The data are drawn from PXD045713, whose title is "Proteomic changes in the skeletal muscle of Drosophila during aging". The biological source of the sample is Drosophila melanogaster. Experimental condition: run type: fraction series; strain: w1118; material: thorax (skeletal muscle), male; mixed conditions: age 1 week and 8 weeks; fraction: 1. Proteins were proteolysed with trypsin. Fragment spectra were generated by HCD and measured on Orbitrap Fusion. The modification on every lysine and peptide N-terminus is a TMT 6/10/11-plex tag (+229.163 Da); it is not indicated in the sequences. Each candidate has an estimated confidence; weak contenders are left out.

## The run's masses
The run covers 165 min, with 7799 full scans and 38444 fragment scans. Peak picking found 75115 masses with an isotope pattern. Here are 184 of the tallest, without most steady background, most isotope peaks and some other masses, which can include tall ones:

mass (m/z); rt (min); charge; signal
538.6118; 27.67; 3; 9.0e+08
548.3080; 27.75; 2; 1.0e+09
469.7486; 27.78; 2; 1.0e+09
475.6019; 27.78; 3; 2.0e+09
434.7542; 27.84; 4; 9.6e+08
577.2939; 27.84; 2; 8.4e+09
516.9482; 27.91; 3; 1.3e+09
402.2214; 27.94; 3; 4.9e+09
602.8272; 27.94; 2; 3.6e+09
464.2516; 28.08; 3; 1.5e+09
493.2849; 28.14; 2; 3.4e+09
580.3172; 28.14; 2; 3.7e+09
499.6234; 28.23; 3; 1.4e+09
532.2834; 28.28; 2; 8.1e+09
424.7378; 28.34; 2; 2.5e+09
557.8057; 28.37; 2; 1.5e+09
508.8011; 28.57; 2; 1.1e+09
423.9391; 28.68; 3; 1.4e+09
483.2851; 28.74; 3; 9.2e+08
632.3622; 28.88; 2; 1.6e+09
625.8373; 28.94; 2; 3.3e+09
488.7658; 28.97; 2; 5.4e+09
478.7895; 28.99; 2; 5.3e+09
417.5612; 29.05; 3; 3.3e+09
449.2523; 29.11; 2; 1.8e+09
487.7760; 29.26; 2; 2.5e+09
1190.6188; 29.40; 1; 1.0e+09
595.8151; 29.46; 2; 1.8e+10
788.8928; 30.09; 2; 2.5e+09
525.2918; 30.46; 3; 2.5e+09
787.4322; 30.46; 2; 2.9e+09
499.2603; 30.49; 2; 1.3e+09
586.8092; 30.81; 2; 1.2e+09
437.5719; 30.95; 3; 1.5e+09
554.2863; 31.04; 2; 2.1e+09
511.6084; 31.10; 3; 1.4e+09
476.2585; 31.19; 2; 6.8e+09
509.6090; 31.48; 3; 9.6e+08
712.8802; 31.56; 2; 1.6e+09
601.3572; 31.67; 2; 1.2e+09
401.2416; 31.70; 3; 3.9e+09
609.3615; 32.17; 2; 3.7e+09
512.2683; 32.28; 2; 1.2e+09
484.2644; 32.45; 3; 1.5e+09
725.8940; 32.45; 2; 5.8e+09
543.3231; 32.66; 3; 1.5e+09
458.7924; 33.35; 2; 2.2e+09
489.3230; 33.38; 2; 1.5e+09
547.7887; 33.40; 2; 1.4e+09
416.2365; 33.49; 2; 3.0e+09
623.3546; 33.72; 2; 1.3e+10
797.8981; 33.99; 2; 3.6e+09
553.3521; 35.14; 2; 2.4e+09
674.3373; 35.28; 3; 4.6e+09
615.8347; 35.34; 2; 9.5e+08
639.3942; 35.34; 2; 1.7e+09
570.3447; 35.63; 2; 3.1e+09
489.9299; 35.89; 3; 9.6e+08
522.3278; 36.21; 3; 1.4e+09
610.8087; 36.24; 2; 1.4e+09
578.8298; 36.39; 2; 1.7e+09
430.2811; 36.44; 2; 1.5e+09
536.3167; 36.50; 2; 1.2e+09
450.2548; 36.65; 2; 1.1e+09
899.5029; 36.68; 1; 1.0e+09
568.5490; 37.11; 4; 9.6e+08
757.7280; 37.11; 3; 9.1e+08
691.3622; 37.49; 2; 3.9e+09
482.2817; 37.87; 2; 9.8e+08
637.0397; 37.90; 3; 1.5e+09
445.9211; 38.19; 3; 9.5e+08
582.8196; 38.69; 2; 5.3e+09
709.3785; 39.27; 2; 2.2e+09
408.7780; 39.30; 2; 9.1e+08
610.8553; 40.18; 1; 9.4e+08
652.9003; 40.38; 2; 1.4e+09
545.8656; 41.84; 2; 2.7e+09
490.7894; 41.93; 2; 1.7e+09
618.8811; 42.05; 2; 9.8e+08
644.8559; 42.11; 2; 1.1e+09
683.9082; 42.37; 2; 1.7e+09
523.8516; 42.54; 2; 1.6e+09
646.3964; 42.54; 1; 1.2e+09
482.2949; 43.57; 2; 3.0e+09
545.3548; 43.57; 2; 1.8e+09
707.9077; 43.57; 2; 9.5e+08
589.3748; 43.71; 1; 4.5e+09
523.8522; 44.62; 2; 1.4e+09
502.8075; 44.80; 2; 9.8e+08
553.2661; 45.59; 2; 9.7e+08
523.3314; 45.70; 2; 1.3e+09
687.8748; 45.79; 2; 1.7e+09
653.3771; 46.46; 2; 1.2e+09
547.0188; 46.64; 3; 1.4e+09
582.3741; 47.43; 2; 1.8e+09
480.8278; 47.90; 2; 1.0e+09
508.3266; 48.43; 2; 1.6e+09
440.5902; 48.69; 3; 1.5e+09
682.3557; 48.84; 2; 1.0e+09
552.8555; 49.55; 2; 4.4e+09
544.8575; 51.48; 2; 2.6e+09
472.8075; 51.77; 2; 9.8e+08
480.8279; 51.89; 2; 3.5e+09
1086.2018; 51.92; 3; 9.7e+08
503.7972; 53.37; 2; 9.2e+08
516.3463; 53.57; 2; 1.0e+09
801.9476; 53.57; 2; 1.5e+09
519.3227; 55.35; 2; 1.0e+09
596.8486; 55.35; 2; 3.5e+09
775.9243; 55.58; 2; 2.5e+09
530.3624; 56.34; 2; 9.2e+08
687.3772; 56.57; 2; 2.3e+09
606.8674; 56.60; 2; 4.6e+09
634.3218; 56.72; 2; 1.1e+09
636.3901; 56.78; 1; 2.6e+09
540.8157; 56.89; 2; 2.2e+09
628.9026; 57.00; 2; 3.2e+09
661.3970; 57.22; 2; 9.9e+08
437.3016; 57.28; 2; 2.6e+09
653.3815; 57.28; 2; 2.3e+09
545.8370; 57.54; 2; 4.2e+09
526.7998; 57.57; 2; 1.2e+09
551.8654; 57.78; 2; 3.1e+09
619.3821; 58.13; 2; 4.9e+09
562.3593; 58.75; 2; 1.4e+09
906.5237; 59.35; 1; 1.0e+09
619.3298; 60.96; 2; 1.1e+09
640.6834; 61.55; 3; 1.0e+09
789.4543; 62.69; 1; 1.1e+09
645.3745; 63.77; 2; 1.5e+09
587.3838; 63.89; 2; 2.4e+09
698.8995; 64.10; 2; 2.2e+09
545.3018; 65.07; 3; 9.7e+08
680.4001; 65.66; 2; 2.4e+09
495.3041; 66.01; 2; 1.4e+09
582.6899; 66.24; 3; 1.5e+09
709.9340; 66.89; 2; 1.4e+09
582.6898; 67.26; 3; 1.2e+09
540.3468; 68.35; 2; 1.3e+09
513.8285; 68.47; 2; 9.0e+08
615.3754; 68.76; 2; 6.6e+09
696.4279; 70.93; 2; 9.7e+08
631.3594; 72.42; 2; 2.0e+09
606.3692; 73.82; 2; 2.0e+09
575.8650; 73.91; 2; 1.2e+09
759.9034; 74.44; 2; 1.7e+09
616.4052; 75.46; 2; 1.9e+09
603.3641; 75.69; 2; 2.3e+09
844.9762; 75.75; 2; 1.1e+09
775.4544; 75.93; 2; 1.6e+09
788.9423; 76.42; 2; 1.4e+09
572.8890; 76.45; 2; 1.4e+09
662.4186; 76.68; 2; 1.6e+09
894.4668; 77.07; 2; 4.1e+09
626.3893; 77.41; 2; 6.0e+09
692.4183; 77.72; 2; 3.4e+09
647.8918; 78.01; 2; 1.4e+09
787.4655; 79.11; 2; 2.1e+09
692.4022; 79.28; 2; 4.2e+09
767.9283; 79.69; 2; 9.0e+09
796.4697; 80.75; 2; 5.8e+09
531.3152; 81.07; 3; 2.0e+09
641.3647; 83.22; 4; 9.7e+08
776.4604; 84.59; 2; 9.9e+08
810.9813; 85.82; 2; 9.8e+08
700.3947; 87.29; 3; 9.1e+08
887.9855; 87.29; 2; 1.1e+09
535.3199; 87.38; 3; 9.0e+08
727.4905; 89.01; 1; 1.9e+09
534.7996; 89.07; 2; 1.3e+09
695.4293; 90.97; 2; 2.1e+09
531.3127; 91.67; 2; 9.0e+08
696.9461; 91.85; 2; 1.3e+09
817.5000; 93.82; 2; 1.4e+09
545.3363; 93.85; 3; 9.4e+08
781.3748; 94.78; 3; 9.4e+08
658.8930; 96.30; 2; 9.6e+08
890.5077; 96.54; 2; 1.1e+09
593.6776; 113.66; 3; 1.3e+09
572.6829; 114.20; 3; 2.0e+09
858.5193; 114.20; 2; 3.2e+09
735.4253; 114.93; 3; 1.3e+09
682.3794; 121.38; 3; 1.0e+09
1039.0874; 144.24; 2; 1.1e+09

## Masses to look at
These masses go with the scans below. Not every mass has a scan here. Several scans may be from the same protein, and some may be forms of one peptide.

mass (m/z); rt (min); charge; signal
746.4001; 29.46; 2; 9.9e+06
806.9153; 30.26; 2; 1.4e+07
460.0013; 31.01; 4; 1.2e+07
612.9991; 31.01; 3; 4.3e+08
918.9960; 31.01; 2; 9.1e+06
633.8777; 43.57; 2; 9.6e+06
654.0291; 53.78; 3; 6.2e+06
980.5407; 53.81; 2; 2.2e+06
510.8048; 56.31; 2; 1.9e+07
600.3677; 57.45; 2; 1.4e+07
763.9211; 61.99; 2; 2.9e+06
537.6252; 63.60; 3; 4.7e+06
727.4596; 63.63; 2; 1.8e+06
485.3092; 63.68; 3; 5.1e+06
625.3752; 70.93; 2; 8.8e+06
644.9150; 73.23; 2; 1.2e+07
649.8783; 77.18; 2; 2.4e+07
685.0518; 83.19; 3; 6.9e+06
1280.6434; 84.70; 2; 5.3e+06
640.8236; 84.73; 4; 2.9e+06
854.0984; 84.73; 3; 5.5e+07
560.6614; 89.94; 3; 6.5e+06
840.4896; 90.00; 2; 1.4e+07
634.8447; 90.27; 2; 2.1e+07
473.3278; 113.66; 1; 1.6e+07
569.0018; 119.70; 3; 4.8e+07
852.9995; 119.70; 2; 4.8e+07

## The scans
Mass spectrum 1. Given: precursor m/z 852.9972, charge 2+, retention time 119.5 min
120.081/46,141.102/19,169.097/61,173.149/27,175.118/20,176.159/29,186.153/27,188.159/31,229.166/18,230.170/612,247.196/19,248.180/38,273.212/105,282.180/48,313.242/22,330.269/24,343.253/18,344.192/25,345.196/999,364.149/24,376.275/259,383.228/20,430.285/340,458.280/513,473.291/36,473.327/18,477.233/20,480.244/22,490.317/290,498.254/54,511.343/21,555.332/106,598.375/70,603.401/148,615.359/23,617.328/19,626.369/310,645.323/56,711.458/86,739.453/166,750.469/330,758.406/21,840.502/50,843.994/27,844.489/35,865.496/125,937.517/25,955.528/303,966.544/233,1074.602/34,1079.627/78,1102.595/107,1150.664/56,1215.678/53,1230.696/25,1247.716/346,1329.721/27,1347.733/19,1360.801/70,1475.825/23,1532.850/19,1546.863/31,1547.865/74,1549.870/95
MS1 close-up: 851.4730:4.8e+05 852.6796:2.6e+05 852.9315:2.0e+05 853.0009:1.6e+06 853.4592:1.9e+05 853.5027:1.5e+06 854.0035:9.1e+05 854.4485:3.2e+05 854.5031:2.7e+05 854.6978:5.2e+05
Peaks accounted for: immonium F 120.081, int. PA-CO 141.102, int. PA 169.097, intact tag 230.170, int. LPA 282.180, b1 345.196, int. TDF 364.149, y1 376.275, int. PAIT 383.228, a2 430.285, b2 458.280, y2-NH3 473.291, int. ITDF 477.233, y2 490.317, int. PAITD 498.254, b3 555.332, a4 598.375, y3 603.401, y9-H2O 2+ 615.359, b4 626.369, int. PAITDF 645.323, a5 711.458, b5 739.453, y4 750.469, b6 840.502, parent-H2O 2+ 843.994, parent-NH3 2+ 844.489, y5 865.496, b7-H2O 937.517, b7 955.528, y6 966.544, a8 1074.602, y7 1079.627, b8 1102.595, y8 1150.664, b9 1215.678, y9-NH3 1230.696, y9 1247.716, b10 1329.721, y10 1360.801
Sequence: DLPAITDFINK
Reliability: almost certain
Competing matches: nothing close
Protein: Thioredoxin domain-containing protein 5 homolog (prtp, Q9VYV3)

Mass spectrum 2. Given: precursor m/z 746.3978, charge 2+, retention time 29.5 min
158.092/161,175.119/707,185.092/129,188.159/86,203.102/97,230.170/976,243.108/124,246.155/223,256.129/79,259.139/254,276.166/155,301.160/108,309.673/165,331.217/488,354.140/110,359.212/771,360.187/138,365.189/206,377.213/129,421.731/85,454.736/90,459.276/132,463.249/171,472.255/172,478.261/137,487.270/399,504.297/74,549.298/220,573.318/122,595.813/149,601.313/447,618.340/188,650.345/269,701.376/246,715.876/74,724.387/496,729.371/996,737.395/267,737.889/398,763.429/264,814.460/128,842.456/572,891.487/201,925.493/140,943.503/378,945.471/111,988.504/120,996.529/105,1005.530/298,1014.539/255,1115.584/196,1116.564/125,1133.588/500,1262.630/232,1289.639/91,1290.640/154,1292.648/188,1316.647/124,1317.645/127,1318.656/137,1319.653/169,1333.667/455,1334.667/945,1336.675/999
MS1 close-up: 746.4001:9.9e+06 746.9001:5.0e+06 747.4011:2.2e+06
Peaks accounted for: y1-NH3 158.092, y1 175.119, int. TT-H2O 185.092, int. TT 203.102, intact tag 230.170, int. QN 243.108, y2-NH3 259.139, y2 276.166, a1 331.217, b1 359.212, y3-NH3 360.187, y3 377.213, a2 459.276, y4 478.261, b2 487.270, y5 549.298, a3 573.318, b3 601.313, y6 650.345, a4 701.376, b4 729.371, parent-H2O 2+ 737.395, parent-NH3 2+ 737.889, y7 763.429, a5 814.460, b5 842.456, y8 891.487, b6-H2O 925.493, b6 943.503, y9-NH3 988.504, b7-H2O 996.529, y9 1005.530, b7 1014.539, b8 1115.584, y10-NH3 1116.564, y10 1133.588
Sequence: EQNQLTATTTR
Reliability: almost certain
Competing matches: nothing close
Protein: Pre-mRNA-processing-splicing factor 8 (Prp8, A1Z8U0)

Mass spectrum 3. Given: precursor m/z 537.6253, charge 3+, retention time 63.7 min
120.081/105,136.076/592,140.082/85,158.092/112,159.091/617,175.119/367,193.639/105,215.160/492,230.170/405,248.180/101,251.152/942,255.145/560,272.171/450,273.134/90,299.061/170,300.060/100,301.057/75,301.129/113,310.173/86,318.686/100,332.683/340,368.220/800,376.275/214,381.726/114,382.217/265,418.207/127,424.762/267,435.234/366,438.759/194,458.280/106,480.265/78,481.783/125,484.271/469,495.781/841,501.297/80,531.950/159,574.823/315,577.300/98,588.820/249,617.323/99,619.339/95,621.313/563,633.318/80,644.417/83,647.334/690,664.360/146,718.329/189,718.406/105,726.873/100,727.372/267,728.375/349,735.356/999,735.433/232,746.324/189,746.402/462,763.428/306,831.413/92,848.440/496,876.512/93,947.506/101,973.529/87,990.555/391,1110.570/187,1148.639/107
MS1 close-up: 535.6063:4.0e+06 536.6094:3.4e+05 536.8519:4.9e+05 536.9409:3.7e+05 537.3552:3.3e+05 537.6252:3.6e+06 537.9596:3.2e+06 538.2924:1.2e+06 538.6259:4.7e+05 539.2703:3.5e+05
Peaks accounted for: immonium Y 136.076, y1-NH3 158.092, immonium W 159.091, y1 175.119, b1 2+ 193.639, intact tag 230.170, b2 2+ 251.152, y2-NH3 255.145, y2 272.171, int. NW-CO 273.134, int. NW 301.129, b3 2+ 332.683, b4 2+ 382.217, y3-NH3 418.207, y3 435.234, b5 2+ 438.759, b2-NH3 484.271, b6 2+ 495.781, b2 501.297, parent-NH3 3+ 531.950, b7 2+ 588.820, y4 621.313, b3-NH3 647.334, b3 664.360, y5-NH3 718.329, y5 735.356, a4 735.433, b4-NH3 746.402, b4 763.428, y6-NH3 831.413, y6 848.440, b5 876.512, y7 947.506, b6-NH3 973.529, b6 990.555, y8 1110.570
Sequence: RDYVINWYPR
Reliability: almost certain
Competing matches: nothing close
Protein: Small ribosomal subunit protein mS33 (mRpS33, Q9VEV5)

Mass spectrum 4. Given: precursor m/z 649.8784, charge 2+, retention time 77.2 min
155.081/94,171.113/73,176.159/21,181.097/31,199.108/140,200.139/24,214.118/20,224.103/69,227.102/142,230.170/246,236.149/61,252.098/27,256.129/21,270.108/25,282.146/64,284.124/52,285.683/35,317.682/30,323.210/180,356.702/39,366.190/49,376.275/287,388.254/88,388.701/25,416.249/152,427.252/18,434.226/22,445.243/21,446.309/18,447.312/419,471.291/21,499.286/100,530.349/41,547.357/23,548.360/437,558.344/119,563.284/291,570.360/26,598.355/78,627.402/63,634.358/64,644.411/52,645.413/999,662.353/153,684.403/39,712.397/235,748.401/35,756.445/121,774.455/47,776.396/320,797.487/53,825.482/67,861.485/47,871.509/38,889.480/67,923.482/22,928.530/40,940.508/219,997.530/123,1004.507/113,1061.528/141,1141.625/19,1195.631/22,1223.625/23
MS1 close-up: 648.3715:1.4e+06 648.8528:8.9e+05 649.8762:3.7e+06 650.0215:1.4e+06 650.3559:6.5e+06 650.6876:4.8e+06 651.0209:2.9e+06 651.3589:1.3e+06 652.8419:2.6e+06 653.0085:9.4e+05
Peaks accounted for: intact tag 230.170, y1 376.275, b6 923.482
Sequence: DGNFFLK
Reliability: less likely
Competing matches: nothing close
Protein: LD44824p (vlc, Q7K1T1), if the peptide is right

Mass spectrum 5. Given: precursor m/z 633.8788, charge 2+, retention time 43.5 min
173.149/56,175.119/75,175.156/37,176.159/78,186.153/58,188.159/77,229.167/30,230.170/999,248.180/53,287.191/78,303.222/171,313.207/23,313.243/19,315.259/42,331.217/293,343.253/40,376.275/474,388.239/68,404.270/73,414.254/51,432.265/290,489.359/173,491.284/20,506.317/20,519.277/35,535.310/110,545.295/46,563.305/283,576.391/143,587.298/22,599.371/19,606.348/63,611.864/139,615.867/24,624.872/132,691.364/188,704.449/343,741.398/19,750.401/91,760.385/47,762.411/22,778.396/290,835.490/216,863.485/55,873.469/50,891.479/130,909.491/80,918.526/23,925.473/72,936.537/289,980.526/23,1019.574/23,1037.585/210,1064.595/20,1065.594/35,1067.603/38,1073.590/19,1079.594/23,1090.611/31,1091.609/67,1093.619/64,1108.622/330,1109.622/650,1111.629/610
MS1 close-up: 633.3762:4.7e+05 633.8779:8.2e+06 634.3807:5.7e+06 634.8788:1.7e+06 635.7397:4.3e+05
Peaks accounted for: intact tag 230.170, a1 303.222, b1 331.217, y1 376.275, a2 404.270, b2-H2O 414.254, b2 432.265, y2 489.359, a3 535.310, b3-H2O 545.295, b3 563.305, y3 576.391, parent-H2O 2+ 624.872, b5 691.364, y5 704.449, a6 750.401, b6-H2O 760.385, b6 778.396, y6 835.490, a7 863.485, b7-H2O 873.469, b7 891.479, y7-H2O 918.526, y7 936.537
Sequence: TTMAGSLK
Reliability: almost certain
Competing matches: nothing close
Protein: Megalin, isoform A (mgl, A8JTM7)

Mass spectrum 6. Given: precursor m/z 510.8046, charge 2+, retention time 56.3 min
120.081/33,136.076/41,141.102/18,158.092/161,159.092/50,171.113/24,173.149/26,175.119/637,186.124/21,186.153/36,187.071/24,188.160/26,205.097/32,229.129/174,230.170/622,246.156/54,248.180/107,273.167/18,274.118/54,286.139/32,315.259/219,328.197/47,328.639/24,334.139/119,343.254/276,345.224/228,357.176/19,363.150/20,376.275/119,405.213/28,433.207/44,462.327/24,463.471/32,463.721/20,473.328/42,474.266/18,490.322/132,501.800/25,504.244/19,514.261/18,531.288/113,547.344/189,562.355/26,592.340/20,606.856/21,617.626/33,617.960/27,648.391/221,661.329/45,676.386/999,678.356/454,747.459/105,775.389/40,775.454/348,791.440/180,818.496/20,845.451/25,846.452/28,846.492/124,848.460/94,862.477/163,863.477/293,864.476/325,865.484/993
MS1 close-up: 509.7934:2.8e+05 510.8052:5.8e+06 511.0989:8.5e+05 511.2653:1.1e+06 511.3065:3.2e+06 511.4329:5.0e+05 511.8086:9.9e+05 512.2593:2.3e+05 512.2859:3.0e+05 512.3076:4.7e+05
Peaks accounted for: immonium F 120.081, y1-NH3 158.092, int. VA 171.113, y1 175.119, int. GE 187.071, int. FG 205.097, y2-NH3 229.129, intact tag 230.170, y2 246.156, int. GEV 286.139, a1 315.259, y3-NH3 328.197, int. FGE 334.139, b1 343.254, y3 345.224, int. GEVA 357.176, int. FGEV 433.207, a2 462.327, y4 474.266, b2 490.322, parent-H2O 2+ 501.800, y5-NH3 514.261, y5 531.288, b3 547.344, a4 648.391, y6-NH3 661.329, b4 676.386, y6 678.356, a5 747.459, b5 775.454, a6 818.496, b6 846.492
Sequence: IFGEVAR
Reliability: almost certain
Competing matches: nothing close
Protein: Small ribosomal subunit protein mS33 (mRpS33, Q9VEV5)

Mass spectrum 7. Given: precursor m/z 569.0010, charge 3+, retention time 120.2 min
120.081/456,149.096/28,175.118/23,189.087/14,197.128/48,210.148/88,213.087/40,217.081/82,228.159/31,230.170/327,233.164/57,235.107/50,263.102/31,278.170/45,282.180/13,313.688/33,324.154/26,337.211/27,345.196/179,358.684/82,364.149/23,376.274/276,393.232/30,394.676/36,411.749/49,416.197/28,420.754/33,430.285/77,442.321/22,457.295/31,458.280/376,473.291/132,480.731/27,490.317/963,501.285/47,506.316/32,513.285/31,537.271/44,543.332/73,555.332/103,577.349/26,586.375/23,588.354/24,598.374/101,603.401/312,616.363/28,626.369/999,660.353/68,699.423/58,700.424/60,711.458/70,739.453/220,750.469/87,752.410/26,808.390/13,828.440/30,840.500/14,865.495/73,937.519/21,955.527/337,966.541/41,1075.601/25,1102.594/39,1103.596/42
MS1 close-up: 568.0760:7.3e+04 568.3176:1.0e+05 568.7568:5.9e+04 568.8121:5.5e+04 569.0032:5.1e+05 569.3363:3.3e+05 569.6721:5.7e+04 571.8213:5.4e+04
Same neutral mass as scan 1, in a different charge state. The peaks in common include scan 1's b7, b8, y1, y2, y3, y4, y5 and y6.
Peaks accounted for: immonium F 120.081, int. TD-CO 189.087, int. TD 217.081, intact tag 230.170, int. DF-CO 235.107, int. DF 263.102, int. LPA 282.180, b1 345.196, int. TDF 364.149, y1 376.274, a2 430.285, b2 458.280, y2-NH3 473.291, y2 490.317, b3 555.332, y3-NH3 586.375, a4 598.374, y3 603.401, b4 626.369, a5 711.458, b5 739.453, y4 750.469, b6 840.500, y5 865.495, b7-H2O 937.519, b7 955.527, y6 966.541, b8 1102.594, b8 iso1 1103.596
Sequence: DLPAITDFINK
Reliability: almost certain
Competing matches: nothing close
Protein: Thioredoxin domain-containing protein 5 homolog (prtp, Q9VYV3)

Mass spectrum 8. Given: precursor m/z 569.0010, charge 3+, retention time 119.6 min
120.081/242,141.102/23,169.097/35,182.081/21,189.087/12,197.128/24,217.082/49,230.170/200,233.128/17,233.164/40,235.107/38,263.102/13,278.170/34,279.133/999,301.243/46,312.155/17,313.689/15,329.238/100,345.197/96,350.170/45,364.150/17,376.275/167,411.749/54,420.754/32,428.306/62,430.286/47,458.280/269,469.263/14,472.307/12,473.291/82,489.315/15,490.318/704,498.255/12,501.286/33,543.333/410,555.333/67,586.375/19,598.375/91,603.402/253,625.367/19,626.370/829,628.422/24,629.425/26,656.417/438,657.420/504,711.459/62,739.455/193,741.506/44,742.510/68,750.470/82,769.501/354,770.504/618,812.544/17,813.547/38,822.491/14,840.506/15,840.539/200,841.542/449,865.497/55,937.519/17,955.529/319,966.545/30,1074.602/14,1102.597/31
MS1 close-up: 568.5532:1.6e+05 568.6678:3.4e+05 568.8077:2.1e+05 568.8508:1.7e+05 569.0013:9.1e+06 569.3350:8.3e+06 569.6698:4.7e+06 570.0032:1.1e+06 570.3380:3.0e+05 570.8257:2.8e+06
Same precursor as scan 7. The peaks in common include scan 7's b7, b8, y1, y2, y3, y4, y5 and y6.
Peaks accounted for: immonium F 120.081, intact tag 230.170, b1 345.197, int. TDF 364.150, y1 376.275, a2 430.286, b2 458.280, y2-H2O 472.307, y2-NH3 473.291, y2 490.318, int. PAITD 498.255, b3 555.333, y3-NH3 586.375, a4 598.375, y3 603.402, b4 626.370, a5 711.459, b5 739.455, y4 750.470, b6-H2O 822.491, b6 840.506, y5 865.497, b7-H2O 937.519, b7 955.529, y6 966.545, a8 1074.602, b8 1102.597
Sequence: DLPAITDFINK
Reliability: almost certain
Competing matches: nothing close
Protein: Thioredoxin domain-containing protein 5 homolog (prtp, Q9VYV3)

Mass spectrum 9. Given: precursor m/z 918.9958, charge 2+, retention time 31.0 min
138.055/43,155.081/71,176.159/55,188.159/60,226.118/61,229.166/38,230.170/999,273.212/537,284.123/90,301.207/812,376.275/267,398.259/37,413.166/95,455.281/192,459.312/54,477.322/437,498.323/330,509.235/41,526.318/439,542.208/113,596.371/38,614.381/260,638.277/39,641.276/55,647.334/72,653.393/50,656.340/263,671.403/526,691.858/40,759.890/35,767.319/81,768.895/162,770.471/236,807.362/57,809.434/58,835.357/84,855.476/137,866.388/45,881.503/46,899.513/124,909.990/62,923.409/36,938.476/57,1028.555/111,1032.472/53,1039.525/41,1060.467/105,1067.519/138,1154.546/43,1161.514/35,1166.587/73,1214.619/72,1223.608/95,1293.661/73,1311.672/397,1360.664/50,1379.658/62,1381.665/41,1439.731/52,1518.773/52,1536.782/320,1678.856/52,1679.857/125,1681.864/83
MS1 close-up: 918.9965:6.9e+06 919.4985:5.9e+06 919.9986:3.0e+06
Peaks accounted for: int. PG 155.081, int. PGA 226.118, intact tag 230.170, a1 273.212, int. PGE 284.123, b1 301.207, y1 376.275, b2 398.259, int. PGEE 413.166, b3 455.281, y2-H2O 459.312, y2 477.322, a4 498.323, int. PGAPGE 509.235, b4 526.318, int. PGEEE 542.208, y3-H2O 596.371, y3 614.381, int. PGEEEV 641.276, y10-H2O 2+ 647.334, y4-H2O 653.393, y10 2+ 656.340, y4 671.403, y11 2+ 691.858, y13-H2O 2+ 759.890, y13 2+ 768.895, y5 770.471, b7 809.434, y6-H2O 881.503, y6 899.513, parent-H2O 2+ 909.990, b8 938.476, y7 1028.555, a9 1039.525, b9 1067.519, b10 1166.587, y9 1214.619, b11 1223.608, y10-H2O 1293.661, y10 1311.672, b12 1360.664, y12 1439.731, y13-H2O 1518.773, y13 1536.782
Sequence: APGAPGEEEVGHTK
Reliability: almost certain
Competing matches: nothing close
Protein: CHOp24, isoform A (CHOp24, Q9W4K0)

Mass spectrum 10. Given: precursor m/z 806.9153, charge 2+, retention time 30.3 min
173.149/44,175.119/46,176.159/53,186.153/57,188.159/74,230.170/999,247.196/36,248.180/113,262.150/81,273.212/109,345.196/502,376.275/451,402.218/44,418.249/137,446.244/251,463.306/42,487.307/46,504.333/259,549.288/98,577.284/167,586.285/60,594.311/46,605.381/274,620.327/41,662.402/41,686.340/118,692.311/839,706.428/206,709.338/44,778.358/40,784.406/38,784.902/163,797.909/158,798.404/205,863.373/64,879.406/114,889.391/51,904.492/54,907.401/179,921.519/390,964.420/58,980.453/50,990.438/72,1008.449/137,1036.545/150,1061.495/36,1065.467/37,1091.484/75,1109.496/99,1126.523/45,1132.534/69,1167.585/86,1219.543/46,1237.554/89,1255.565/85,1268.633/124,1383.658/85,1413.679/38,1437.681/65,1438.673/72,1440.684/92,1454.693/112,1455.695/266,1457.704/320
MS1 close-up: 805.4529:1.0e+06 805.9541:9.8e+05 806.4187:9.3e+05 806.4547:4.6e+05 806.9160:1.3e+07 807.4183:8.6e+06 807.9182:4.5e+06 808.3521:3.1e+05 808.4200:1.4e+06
Peaks accounted for: intact tag 230.170, b1 345.196, y1 376.275, a2 418.249, b2 446.244, y2-NH3 487.307, y2 504.333, a3 549.288, b3 577.284, y3 605.381, b4 692.311, y4 706.428, parent-H2O 2+ 797.909, parent-NH3 2+ 798.404, a6 879.406, b6-H2O 889.391, y6-NH3 904.492, b6 907.401, y6 921.519, a7 980.453, b7-H2O 990.438, b7 1008.449, y7 1036.545, b8-H2O 1091.484, b8 1109.496, y8 1167.585, b9-H2O 1219.543, b9 1237.554, y9 1268.633
Sequence: DTMDNTTTQK
Reliability: almost certain
Competing matches: nothing close
Protein: Pre-mRNA-processing-splicing factor 8 (Prp8, A1Z8U0)

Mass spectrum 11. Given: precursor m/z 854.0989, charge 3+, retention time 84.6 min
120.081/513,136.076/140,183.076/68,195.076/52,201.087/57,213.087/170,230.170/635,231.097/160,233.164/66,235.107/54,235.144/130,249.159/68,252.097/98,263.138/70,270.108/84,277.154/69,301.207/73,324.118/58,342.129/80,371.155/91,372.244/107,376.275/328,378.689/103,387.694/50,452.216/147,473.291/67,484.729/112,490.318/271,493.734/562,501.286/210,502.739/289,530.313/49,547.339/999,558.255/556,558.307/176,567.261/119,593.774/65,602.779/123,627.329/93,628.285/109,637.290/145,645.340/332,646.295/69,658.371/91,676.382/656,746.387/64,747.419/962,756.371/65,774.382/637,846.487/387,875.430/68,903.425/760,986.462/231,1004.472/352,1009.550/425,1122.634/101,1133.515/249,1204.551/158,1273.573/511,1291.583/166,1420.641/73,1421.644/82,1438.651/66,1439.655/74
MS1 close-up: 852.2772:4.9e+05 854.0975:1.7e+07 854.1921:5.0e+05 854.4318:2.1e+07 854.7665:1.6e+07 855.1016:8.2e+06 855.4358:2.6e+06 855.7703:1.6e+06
Peaks accounted for: immonium F 120.081, immonium Y 136.076, int. AE-H2O 183.076, int. AE 201.087, int. ET-H2O 213.087, intact tag 230.170, int. ET 231.097, int. SF 235.107, int. YV-CO 235.144, int. IY-CO 249.159, int. YV 263.138, int. IY 277.154, b1 301.207, b2 372.244, y1 376.275, a3 473.291, y2 490.318, b3 501.286, y3-NH3 530.313, y3 547.339, b4 558.307, b5-H2O 627.329, b5 645.340, y4-H2O 658.371, y4 676.382, a6 746.387, y5 747.419, b6-H2O 756.371, b6 774.382, y6 846.487, a7 875.430, b7 903.425, b8-H2O 986.462, b8 1004.472, y7 1009.550, y8 1122.634, b9 1133.515, b10 1204.551, b11-H2O 1273.573, b11 1291.583, b12-H2O 1420.641, b12-H2O iso1 1421.644, b12 1438.651, b12 iso1 1439.655
Sequence: AAEGSEETEASFIYVAEGNK
Reliability: almost certain
Competing matches: nothing close
Protein: VhaAC45-related protein, isoform B (VhaAC45RP, Q0KHY8)

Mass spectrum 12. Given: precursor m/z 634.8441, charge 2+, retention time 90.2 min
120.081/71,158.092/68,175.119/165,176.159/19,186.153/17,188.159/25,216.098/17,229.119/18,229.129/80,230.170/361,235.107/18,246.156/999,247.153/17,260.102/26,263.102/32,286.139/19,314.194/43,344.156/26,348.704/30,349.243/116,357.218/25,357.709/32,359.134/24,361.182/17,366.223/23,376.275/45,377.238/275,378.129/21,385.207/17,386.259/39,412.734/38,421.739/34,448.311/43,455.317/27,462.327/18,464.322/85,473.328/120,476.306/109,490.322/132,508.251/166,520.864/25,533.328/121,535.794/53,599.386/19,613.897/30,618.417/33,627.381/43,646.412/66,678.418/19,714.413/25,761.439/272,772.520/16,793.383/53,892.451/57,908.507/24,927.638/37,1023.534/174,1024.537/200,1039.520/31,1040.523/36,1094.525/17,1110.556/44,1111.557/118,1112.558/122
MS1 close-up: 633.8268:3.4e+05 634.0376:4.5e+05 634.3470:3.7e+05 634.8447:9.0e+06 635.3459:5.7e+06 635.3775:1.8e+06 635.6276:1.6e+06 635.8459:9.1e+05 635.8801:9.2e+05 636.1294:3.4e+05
Peaks accounted for: immonium F 120.081, y1-NH3 158.092, y1 175.119, int. LD 229.119, y2-NH3 229.129, intact tag 230.170, int. DF-CO 235.107, y2 246.156, int. DF 263.102, int. GLD 286.139, y3-NH3 344.156, a1 349.243, y3 361.182, b1 377.238, int. DFD 378.129, int. VGLD 385.207, a2 448.311, b2 476.306, y4 508.251, b3 533.328, a4 618.417, b4 646.412, b5 761.439, y7 793.383, y8 892.451, b6 908.507, b7 1023.534, b7 iso1 1024.537
Sequence: FVGLDFDAR
Reliability: almost certain
Competing matches: nothing close
Protein: Megalin, isoform A (mgl, A8JTM7)

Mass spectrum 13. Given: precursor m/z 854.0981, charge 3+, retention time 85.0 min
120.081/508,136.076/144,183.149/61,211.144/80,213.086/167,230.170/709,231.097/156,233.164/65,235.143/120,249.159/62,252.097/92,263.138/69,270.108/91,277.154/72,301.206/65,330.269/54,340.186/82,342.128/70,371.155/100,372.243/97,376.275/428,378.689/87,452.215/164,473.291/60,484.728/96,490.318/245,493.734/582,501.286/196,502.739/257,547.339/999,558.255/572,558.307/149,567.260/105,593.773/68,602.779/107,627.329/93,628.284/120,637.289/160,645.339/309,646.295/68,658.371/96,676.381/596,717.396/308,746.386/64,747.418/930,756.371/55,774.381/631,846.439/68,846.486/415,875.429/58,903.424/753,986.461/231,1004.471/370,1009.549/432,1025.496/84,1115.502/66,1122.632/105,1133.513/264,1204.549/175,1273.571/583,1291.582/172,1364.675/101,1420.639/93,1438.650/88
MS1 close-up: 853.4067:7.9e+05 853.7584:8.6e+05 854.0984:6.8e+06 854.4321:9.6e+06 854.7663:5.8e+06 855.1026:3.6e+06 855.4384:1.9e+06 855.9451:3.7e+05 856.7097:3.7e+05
The same precursor as scan 11 and at about the same time. The peaks in common include that scan's y1, y2, y3, y4, y5, y6, y7 and y8.
Peaks accounted for: immonium F 120.081, immonium Y 136.076, int. ET-H2O 213.086, intact tag 230.170, int. ET 231.097, int. YV-CO 235.143, int. IY-CO 249.159, int. YV 263.138, int. IY 277.154, b1 301.206, b2 372.243, y1 376.275, a3 473.291, y2 490.318, b3 501.286, y3 547.339, b4 558.307, b5-H2O 627.329, b5 645.339, y4-H2O 658.371, y4 676.381, a6 746.386, y5 747.418, b6-H2O 756.371, b6 774.381, y6 846.486, a7 875.429, b7 903.424, b8-H2O 986.461, b8 1004.471, y7 1009.549, b9-H2O 1115.502, y8 1122.632, b9 1133.513, b10 1204.549, b11-H2O 1273.571, b11 1291.582, b12-H2O 1420.639, b12 1438.650
Sequence: AAEGSEETEASFIYVAEGNK
Reliability: almost certain
Competing matches: nothing close
Protein: VhaAC45-related protein, isoform B (VhaAC45RP, Q0KHY8)

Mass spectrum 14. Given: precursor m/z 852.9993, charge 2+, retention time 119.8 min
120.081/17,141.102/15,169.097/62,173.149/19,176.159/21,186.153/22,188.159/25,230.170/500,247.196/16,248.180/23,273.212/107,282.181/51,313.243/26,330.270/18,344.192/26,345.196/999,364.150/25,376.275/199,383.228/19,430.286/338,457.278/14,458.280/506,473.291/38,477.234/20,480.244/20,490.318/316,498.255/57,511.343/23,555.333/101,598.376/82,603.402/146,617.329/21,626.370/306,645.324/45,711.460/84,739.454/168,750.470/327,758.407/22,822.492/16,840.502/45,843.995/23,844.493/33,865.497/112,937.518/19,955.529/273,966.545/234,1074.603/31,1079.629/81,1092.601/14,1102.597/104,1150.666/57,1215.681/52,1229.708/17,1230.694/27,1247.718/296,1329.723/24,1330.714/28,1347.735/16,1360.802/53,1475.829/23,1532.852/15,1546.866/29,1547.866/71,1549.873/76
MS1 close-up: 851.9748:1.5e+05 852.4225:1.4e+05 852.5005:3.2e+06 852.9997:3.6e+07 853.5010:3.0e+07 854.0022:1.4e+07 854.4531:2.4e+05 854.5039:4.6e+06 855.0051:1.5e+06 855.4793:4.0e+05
Same neutral mass as scan 7, at another charge and at about the same time. Recurring here: scan 7's b7, b8, y1, y2, y3, y4, y5 and y6.
Peaks accounted for: immonium F 120.081, int. PA-CO 141.102, int. PA 169.097, intact tag 230.170, int. LPA 282.181, b1 345.196, int. TDF 364.150, y1 376.275, int. PAIT 383.228, a2 430.286, b2 458.280, y2-NH3 473.291, int. ITDF 477.234, y2 490.318, int. PAITD 498.255, b3 555.333, a4 598.376, y3 603.402, b4 626.370, int. PAITDF 645.324, a5 711.460, b5 739.454, y4 750.470, b6-H2O 822.492, b6 840.502, parent-H2O 2+ 843.995, parent-NH3 2+ 844.493, y5 865.497, b7-H2O 937.518, b7 955.529, y6 966.545, a8 1074.603, y7 1079.629, b8 1102.597, y8 1150.666, b9 1215.681, y9-H2O 1229.708, y9-NH3 1230.694, y9 1247.718, b10 1329.723, y10 1360.802
Sequence: DLPAITDFINK
Reliability: almost certain
Competing matches: nothing close
Protein: Thioredoxin domain-containing protein 5 homolog (prtp, Q9VYV3)

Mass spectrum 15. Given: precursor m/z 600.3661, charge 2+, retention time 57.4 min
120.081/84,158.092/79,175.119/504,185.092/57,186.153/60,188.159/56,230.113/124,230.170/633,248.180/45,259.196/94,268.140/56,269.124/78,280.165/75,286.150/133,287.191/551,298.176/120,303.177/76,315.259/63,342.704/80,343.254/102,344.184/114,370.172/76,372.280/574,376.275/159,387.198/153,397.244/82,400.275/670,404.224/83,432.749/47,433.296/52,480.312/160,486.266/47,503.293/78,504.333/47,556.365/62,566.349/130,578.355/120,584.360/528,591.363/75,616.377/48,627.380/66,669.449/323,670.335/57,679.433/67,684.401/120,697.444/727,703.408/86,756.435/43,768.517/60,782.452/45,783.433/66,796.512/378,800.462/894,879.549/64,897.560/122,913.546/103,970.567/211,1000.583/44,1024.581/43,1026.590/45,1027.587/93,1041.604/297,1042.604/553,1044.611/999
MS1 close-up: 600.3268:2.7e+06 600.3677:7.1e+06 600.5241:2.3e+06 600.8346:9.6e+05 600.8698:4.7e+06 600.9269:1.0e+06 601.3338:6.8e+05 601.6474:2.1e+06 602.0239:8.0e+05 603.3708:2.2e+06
Peaks accounted for: y1-NH3 158.092, y1 175.119, int. PS 185.092, int. TQ 230.113, intact tag 230.170, a1 259.196, int. LPS-H2O 280.165, y2-NH3 286.150, b1 287.191, int. LPS 298.176, y2 303.177, a2 372.280, y3-NH3 387.198, int. PSIV 397.244, b2 400.275, y3 404.224, y4-NH3 486.266, y4 503.293, a4 556.365, b4-H2O 566.349, b4 584.360, parent-H2O 2+ 591.363, y5 616.377, a5 669.449, b5-H2O 679.433, b5 697.444, y6 703.408, a6 768.517, y7-H2O 782.452, y7-NH3 783.433, b6 796.512, y7 800.462, b7-H2O 879.549, b7 897.560, y8 913.546
Sequence: GLPSIVTQR
Reliability: almost certain
Competing matches: nothing close
Protein: AT07710p (Dmel\CG7910, Q9VHW0)

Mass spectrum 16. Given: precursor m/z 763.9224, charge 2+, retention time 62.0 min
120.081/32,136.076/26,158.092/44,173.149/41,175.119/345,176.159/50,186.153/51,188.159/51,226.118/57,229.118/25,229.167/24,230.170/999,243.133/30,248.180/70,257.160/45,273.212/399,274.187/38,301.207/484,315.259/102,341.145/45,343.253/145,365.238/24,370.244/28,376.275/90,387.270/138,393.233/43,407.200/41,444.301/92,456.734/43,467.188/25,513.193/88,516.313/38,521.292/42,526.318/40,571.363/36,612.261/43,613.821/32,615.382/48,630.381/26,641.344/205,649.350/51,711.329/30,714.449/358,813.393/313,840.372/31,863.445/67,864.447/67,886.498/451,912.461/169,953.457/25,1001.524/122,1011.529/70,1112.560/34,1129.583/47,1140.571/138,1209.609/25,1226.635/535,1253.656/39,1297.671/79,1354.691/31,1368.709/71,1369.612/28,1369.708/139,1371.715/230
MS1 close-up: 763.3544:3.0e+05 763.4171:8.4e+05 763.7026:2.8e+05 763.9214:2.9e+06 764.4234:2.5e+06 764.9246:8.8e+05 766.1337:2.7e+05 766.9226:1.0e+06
Peaks accounted for: y1-NH3 158.092, y1 175.119, int. PQ 226.118, int. VE 229.118, intact tag 230.170, int. EL 243.133, y2-NH3 257.160, a1 273.212, y2 274.187, b1 301.207, int. PQD 341.145, y3-NH3 370.244, y3 387.270, int. PQDGD 513.193, y4 516.313, b3 526.318, int. PQDGDV 612.261, y11 2+ 613.821, y5 615.382, b4 641.344, y6 714.449, b6 813.393, y8 886.498, b7 912.461, y9 1001.524, b8 1011.529, y10-NH3 1112.560, y10 1129.583, b9 1140.571, y11-NH3 1209.609, y11 1226.635, b10 1253.656
Sequence: APQDGDVVELVR
Reliability: almost certain
Competing matches: nothing close
Protein: AT07710p (Dmel\CG7910, Q9VHW0)

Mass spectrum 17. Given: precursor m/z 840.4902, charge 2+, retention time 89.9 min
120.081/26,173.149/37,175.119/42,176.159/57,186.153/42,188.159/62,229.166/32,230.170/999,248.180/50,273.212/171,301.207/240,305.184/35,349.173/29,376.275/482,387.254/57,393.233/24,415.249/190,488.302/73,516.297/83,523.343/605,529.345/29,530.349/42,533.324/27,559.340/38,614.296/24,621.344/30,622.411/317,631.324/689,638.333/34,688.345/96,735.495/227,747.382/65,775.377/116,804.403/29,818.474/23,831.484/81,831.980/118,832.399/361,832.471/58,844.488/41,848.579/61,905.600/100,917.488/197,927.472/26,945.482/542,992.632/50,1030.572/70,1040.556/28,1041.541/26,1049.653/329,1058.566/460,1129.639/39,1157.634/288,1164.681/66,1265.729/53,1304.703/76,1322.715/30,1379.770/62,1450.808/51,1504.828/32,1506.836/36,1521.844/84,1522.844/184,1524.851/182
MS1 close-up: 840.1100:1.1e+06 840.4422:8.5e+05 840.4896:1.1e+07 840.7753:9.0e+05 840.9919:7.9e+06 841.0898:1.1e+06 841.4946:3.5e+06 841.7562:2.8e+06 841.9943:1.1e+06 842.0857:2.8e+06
Peaks accounted for: immonium F 120.081, intact tag 230.170, a1 273.212, b1 301.207, y1 376.275, a2 387.254, b2 415.249, a3 488.302, b3 516.297, y2 523.343, b4-NH3 614.296, y3 622.411, b4 631.324, b5 688.345, y4 735.495, a6 747.382, b6 775.377, a7 804.403, parent-H2O 2+ 831.484, parent-NH3 2+ 831.980, b7 832.399, y5 848.579, y6 905.600, a8 917.488, b8-H2O 927.472, b8 945.482, y7 992.632, a9 1030.572, b9-H2O 1040.556, b9-NH3 1041.541, y8 1049.653, b9 1058.566, a10 1129.639, b10 1157.634, y9 1164.681, y10 1265.729, b11 1304.703, y11 1379.770
Sequence: ANTDGSGLLVFK
Reliability: almost certain
Competing matches: nothing close
Protein: Megalin, isoform A (mgl, A8JTM7)

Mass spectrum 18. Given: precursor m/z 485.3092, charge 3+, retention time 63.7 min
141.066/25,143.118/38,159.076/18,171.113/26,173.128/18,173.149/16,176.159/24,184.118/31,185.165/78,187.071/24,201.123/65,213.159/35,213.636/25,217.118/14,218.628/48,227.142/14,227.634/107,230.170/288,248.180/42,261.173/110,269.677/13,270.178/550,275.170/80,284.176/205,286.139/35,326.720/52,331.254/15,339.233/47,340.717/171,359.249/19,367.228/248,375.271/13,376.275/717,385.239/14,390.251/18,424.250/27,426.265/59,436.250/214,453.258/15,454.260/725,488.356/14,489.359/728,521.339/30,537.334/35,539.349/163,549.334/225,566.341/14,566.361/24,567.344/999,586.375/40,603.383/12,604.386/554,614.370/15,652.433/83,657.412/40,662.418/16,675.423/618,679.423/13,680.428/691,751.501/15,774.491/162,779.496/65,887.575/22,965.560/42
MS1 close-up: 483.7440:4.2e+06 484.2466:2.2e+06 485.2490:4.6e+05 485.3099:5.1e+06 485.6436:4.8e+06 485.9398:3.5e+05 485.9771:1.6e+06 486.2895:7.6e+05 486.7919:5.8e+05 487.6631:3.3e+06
Peaks accounted for: int. VA-CO 143.118, int. AD-CO 159.076, int. VA 171.113, int. SI-CO 173.128, b1 2+ 184.118, int. LV-CO 185.165, int. AD 187.071, int. SI 201.123, int. LV 213.159, b2-H2O 2+ 218.628, b2 2+ 227.634, intact tag 230.170, b3-H2O 2+ 275.170, b3 2+ 284.176, int. VAD 286.139, a1 339.233, b4 2+ 340.717, y1-NH3 359.249, b1 367.228, y1 376.275, b5 2+ 390.251, a2 426.265, b2-H2O 436.250, b2 454.260, y2 489.359, a3 539.349, b3-H2O 549.334, b3 567.344, y3-H2O 586.375, y3 604.386, a4 652.433, y4-H2O 657.412, b4-H2O 662.418, y4 675.423, b4 680.428, a5 751.501, y5 774.491, b5 779.496, y6 887.575, b7 965.560
Sequence: HSILVADLK
Reliability: almost certain
Competing matches: nothing close
Protein: Megalin, isoform A (mgl, A8JTM7)

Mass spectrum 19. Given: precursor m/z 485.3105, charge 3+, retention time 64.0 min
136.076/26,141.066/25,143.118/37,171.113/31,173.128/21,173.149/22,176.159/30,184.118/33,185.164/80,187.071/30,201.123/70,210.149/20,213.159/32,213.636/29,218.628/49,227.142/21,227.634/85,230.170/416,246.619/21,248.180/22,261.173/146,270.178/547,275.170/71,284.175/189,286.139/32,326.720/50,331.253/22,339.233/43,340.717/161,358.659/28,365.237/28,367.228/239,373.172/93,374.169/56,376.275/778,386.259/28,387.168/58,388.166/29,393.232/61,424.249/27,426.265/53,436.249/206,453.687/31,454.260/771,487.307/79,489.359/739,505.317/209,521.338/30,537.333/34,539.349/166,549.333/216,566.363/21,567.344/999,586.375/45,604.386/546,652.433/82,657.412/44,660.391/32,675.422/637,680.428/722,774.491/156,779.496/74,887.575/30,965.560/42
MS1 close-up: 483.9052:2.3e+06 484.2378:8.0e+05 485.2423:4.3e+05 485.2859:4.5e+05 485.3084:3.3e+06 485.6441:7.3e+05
The same precursor as scan 18 and at about the same time. The peaks in common include scan 18's b5, b7, y1, y2, y3, y4, y5 and y6.
Peaks accounted for: int. VA-CO 143.118, int. VA 171.113, int. SI-CO 173.128, b1 2+ 184.118, int. LV-CO 185.164, int. AD 187.071, int. SI 201.123, int. LV 213.159, b2-H2O 2+ 218.628, b2 2+ 227.634, intact tag 230.170, b3-H2O 2+ 275.170, b3 2+ 284.175, int. VAD 286.139, a1 339.233, b4 2+ 340.717, b1 367.228, y1 376.275, a2 426.265, b2-H2O 436.249, b2 454.260, y2 489.359, a3 539.349, b3-H2O 549.333, b3 567.344, y3-H2O 586.375, y3 604.386, a4 652.433, y4-H2O 657.412, y4 675.422, b4 680.428, y5 774.491, b5 779.496, y6 887.575, b7 965.560
Sequence: HSILVADLK
Reliability: almost certain
Competing matches: nothing close
Protein: Megalin, isoform A (mgl, A8JTM7)

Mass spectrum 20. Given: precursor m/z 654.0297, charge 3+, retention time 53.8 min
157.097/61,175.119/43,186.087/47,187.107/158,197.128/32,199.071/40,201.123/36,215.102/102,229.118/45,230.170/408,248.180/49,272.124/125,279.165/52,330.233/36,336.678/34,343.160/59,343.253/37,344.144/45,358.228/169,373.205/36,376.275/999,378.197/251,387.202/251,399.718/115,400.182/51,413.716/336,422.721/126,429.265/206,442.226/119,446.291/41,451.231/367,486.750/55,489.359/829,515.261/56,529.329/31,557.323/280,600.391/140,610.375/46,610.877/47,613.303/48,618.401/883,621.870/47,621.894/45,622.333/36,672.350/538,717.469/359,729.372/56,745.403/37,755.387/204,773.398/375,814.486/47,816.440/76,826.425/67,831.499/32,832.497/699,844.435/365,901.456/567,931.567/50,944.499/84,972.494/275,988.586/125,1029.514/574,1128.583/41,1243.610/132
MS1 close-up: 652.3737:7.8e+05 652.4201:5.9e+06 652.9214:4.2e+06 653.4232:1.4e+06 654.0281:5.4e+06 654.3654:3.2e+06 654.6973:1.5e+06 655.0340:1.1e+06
Peaks accounted for: int. GV 157.097, int. GAG 186.087, int. VD-CO 187.107, int. VE-CO 201.123, int. VD 215.102, int. VE 229.118, intact tag 230.170, int. GVD 272.124, a1 330.233, int. AGVD 343.160, int. DVE 344.144, b1 358.228, y1 376.275, b2 429.265, y2 489.359, a3 529.329, b3 557.323, y3-H2O 600.391, y3 618.401, b4 672.350, y4 717.469, a5 745.403, b5-H2O 755.387, b5 773.398, y5-H2O 814.486, a6 816.440, b6-H2O 826.425, y5 832.497, b6 844.435, b7 901.456, y6 931.567, a8 944.499, b8 972.494, y7 988.586, b9 1029.514, b10 1128.583, b11 1243.610
Sequence: QAQDTAGAGVDVEIK
Reliability: almost certain
Competing matches: nothing close
Protein: Paired amphipathic helix protein Sin3a (Sin3A, A0A0B4K765)

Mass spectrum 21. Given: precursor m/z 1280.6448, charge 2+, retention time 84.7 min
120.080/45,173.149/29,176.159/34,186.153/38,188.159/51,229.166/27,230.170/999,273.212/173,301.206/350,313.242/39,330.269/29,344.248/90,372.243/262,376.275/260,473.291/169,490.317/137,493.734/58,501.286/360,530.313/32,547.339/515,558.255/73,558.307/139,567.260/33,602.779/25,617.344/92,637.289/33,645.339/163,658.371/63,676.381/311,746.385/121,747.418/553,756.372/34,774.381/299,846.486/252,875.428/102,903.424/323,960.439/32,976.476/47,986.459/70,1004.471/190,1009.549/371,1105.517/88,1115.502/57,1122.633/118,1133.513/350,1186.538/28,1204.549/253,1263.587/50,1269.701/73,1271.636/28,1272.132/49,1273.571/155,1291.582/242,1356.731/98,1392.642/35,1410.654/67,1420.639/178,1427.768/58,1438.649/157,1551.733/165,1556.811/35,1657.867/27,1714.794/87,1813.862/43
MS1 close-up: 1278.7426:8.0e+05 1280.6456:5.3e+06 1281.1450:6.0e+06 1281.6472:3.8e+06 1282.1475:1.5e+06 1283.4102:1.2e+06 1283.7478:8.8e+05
The same neutral mass as scan 11, in a different charge state and at about the same time. The peaks in common include scan 11's y1, y2, y3, y4, y5, y6, y7 and y8.
Peaks accounted for: immonium F 120.080, intact tag 230.170, a1 273.212, b1 301.206, a2 344.248, b2 372.243, y1 376.275, a3 473.291, y2 490.317, b3 501.286, y3-NH3 530.313, y3 547.339, b4 558.307, a5 617.344, b5 645.339, y4-H2O 658.371, y4 676.381, a6 746.385, y5 747.418, b6-H2O 756.372, b6 774.381, y6 846.486, a7 875.428, b7 903.424, a8 976.476, b8-H2O 986.459, b8 1004.471, y7 1009.549, a9 1105.517, b9-H2O 1115.502, y8 1122.633, b9 1133.513, b10-H2O 1186.538, b10 1204.549, a11 1263.587, y9 1269.701, parent-H2O 2+ 1271.636, parent-NH3 2+ 1272.132, b11-H2O 1273.571, b11 1291.582, y10 1356.731, a12 1410.654, b12-H2O 1420.639, y11 1427.768, b12 1438.649, b13 1551.733, y12 1556.811, y13 1657.867, b14 1714.794, b15 1813.862
Sequence: AAEGSEETEASFIYVAEGNK
Reliability: almost certain
Competing matches: nothing close
Protein: VhaAC45-related protein, isoform B (VhaAC45RP, Q0KHY8)

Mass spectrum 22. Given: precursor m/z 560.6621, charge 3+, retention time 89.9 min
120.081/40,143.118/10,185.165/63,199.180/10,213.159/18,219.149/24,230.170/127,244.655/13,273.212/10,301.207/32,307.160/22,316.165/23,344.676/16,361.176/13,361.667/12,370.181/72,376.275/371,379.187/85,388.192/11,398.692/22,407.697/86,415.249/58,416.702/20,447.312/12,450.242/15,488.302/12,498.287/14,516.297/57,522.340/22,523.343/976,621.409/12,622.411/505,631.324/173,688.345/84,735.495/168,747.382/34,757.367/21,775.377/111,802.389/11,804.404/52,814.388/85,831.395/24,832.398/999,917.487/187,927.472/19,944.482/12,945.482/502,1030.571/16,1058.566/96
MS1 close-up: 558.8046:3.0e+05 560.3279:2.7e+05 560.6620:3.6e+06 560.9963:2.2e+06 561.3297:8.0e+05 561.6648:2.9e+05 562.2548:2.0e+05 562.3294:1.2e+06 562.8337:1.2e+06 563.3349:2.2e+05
Same neutral mass as scan 17, at another charge and at about the same time. Recurring here: that scan's b6, b7, b8, b9, y1, y2, y3 and y4.
Peaks accounted for: immonium F 120.081, int. LV-CO 185.165, int. LV 213.159, intact tag 230.170, a1 273.212, b1 301.207, y1 376.275, b2 415.249, a3 488.302, b3-H2O 498.287, b3 516.297, y2 523.343, y3 622.411, b4 631.324, b5 688.345, y4 735.495, a6 747.382, b6-H2O 757.367, b6 775.377, a7 804.404, b7-H2O 814.388, b7 832.398, a8 917.487, b8-H2O 927.472, b8 945.482, a9 1030.571, b9 1058.566
Sequence: ANTDGSGLLVFK
Reliability: almost certain
Competing matches: nothing close
Protein: Megalin, isoform A (mgl, A8JTM7)

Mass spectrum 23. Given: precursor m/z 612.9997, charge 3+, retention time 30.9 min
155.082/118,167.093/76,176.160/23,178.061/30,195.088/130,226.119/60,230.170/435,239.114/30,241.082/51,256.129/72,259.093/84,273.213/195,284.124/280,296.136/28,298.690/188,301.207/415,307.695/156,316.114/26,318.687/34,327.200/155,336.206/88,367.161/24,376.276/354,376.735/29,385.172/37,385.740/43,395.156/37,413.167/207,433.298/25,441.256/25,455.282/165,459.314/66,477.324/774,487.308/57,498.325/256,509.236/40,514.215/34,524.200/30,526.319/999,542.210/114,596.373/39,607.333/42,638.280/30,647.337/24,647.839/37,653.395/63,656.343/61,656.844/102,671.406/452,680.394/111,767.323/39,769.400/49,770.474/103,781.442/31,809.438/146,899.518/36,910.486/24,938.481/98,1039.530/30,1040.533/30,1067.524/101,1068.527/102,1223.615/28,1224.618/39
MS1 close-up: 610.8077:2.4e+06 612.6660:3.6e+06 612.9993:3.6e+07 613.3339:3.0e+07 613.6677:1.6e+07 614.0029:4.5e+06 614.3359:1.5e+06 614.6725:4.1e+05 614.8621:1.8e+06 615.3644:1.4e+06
Same neutral mass as scan 9, at another charge and at about the same time. Shared peaks include that scan's b9, b11, y1, y2, y4, y5, y6 and y10 2+.
Peaks accounted for: int. PG 155.082, int. GH-CO 167.093, int. GH 195.088, int. PGA 226.119, intact tag 230.170, int. HT 239.114, int. EE-H2O 241.082, int. EE 259.093, a1 273.213, int. PGE 284.124, int. GHT 296.136, y3-H2O 2+ 298.690, b1 301.207, y3 2+ 307.695, int. GEE 316.114, y4-H2O 2+ 327.200, y4 2+ 336.206, y1 376.276, y5-H2O 2+ 376.735, y5 2+ 385.740, int. PGEE 413.167, y6-H2O 2+ 441.256, b3 455.282, y2-H2O 459.314, y2 477.324, a4 498.325, int. PGAPGE 509.236, b4 526.319, int. PGEEE 542.210, y3-H2O 596.373, y10-H2O 2+ 647.337, y10-H2O 2+ iso1 647.839, y4-H2O 653.395, y10 2+ 656.343, y4 671.406, b6 680.394, y5 770.474, a7 781.442, b7 809.438, y6 899.518, a8 910.486, b8 938.481, a9 1039.530, a9 iso1 1040.533, b9 1067.524, b9 iso1 1068.527, b11 1223.615, b11 iso1 1224.618
Sequence: APGAPGEEEVGHTK
Reliability: almost certain
Competing matches: nothing close
Protein: CHOp24, isoform A (CHOp24, Q9W4K0)

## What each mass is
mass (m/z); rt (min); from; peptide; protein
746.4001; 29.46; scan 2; EQNQLTATTTR; Prp8
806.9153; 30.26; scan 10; DTMDNTTTQK; Prp8
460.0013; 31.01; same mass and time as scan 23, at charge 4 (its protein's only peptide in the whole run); APGAPGEEEVGHTK; CHOp24 (rests on one peptide)
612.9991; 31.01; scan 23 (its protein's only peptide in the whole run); APGAPGEEEVGHTK; CHOp24 (rests on one peptide)
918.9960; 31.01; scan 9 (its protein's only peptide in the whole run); APGAPGEEEVGHTK; CHOp24 (rests on one peptide)
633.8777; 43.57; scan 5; TTMAGSLK; mgl
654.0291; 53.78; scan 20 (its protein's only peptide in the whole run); QAQDTAGAGVDVEIK; Sin3A (rests on one peptide)
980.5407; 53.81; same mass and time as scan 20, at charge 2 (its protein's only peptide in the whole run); QAQDTAGAGVDVEIK; Sin3A (rests on one peptide)
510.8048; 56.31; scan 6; IFGEVAR; mRpS33
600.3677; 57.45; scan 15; GLPSIVTQR; AT07710p (Q9VHW0)
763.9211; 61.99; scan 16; APQDGDVVELVR; AT07710p (Q9VHW0)
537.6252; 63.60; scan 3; RDYVINWYPR; mRpS33
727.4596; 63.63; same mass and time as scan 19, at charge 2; HSILVADLK; mgl
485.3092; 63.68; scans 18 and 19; HSILVADLK; mgl
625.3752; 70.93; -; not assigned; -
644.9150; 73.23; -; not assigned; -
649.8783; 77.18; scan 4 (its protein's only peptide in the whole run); DGNFFLK (only a guess); vlc, if the peptide is right (rests on one peptide)
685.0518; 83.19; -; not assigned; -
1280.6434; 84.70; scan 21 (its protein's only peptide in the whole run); AAEGSEETEASFIYVAEGNK; VhaAC45RP (rests on one peptide)
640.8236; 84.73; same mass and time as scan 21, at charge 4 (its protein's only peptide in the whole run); AAEGSEETEASFIYVAEGNK; VhaAC45RP (rests on one peptide)
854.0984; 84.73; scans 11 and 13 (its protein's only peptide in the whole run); AAEGSEETEASFIYVAEGNK; VhaAC45RP (rests on one peptide)
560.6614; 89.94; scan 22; ANTDGSGLLVFK; mgl
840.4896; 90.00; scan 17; ANTDGSGLLVFK; mgl
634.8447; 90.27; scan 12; FVGLDFDAR; mgl
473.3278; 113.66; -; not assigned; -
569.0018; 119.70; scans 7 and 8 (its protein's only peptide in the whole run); DLPAITDFINK; prtp (rests on one peptide)
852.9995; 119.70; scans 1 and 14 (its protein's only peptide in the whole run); DLPAITDFINK; prtp (rests on one peptide)

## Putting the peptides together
- Scans 2 and 10: 2 peptides of Pre-mRNA-processing-splicing factor 8 (Prp8, A1Z8U0). These scans cover residues 1710-1719 and 2095-2105 of its 2396 residues.
- Scans 3 and 6: 2 peptides of Small ribosomal subunit protein mS33 (mRpS33, Q9VEV5). These scans cover residues 26-32 and 53-62 of its 113 residues.
- Scans 5, 12, 17, 18, 19 and 22: 4 peptides of Megalin, isoform A (mgl, A8JTM7). These scans cover residues 846-854, 958-969, 1569-1577 and 2663-2670 of its 4769 residues.
- Scans 15 and 16: 2 peptides of AT07710p (Dmel\CG7910, Q9VHW0). These scans cover residues 148-159 and 367-375 of its 530 residues.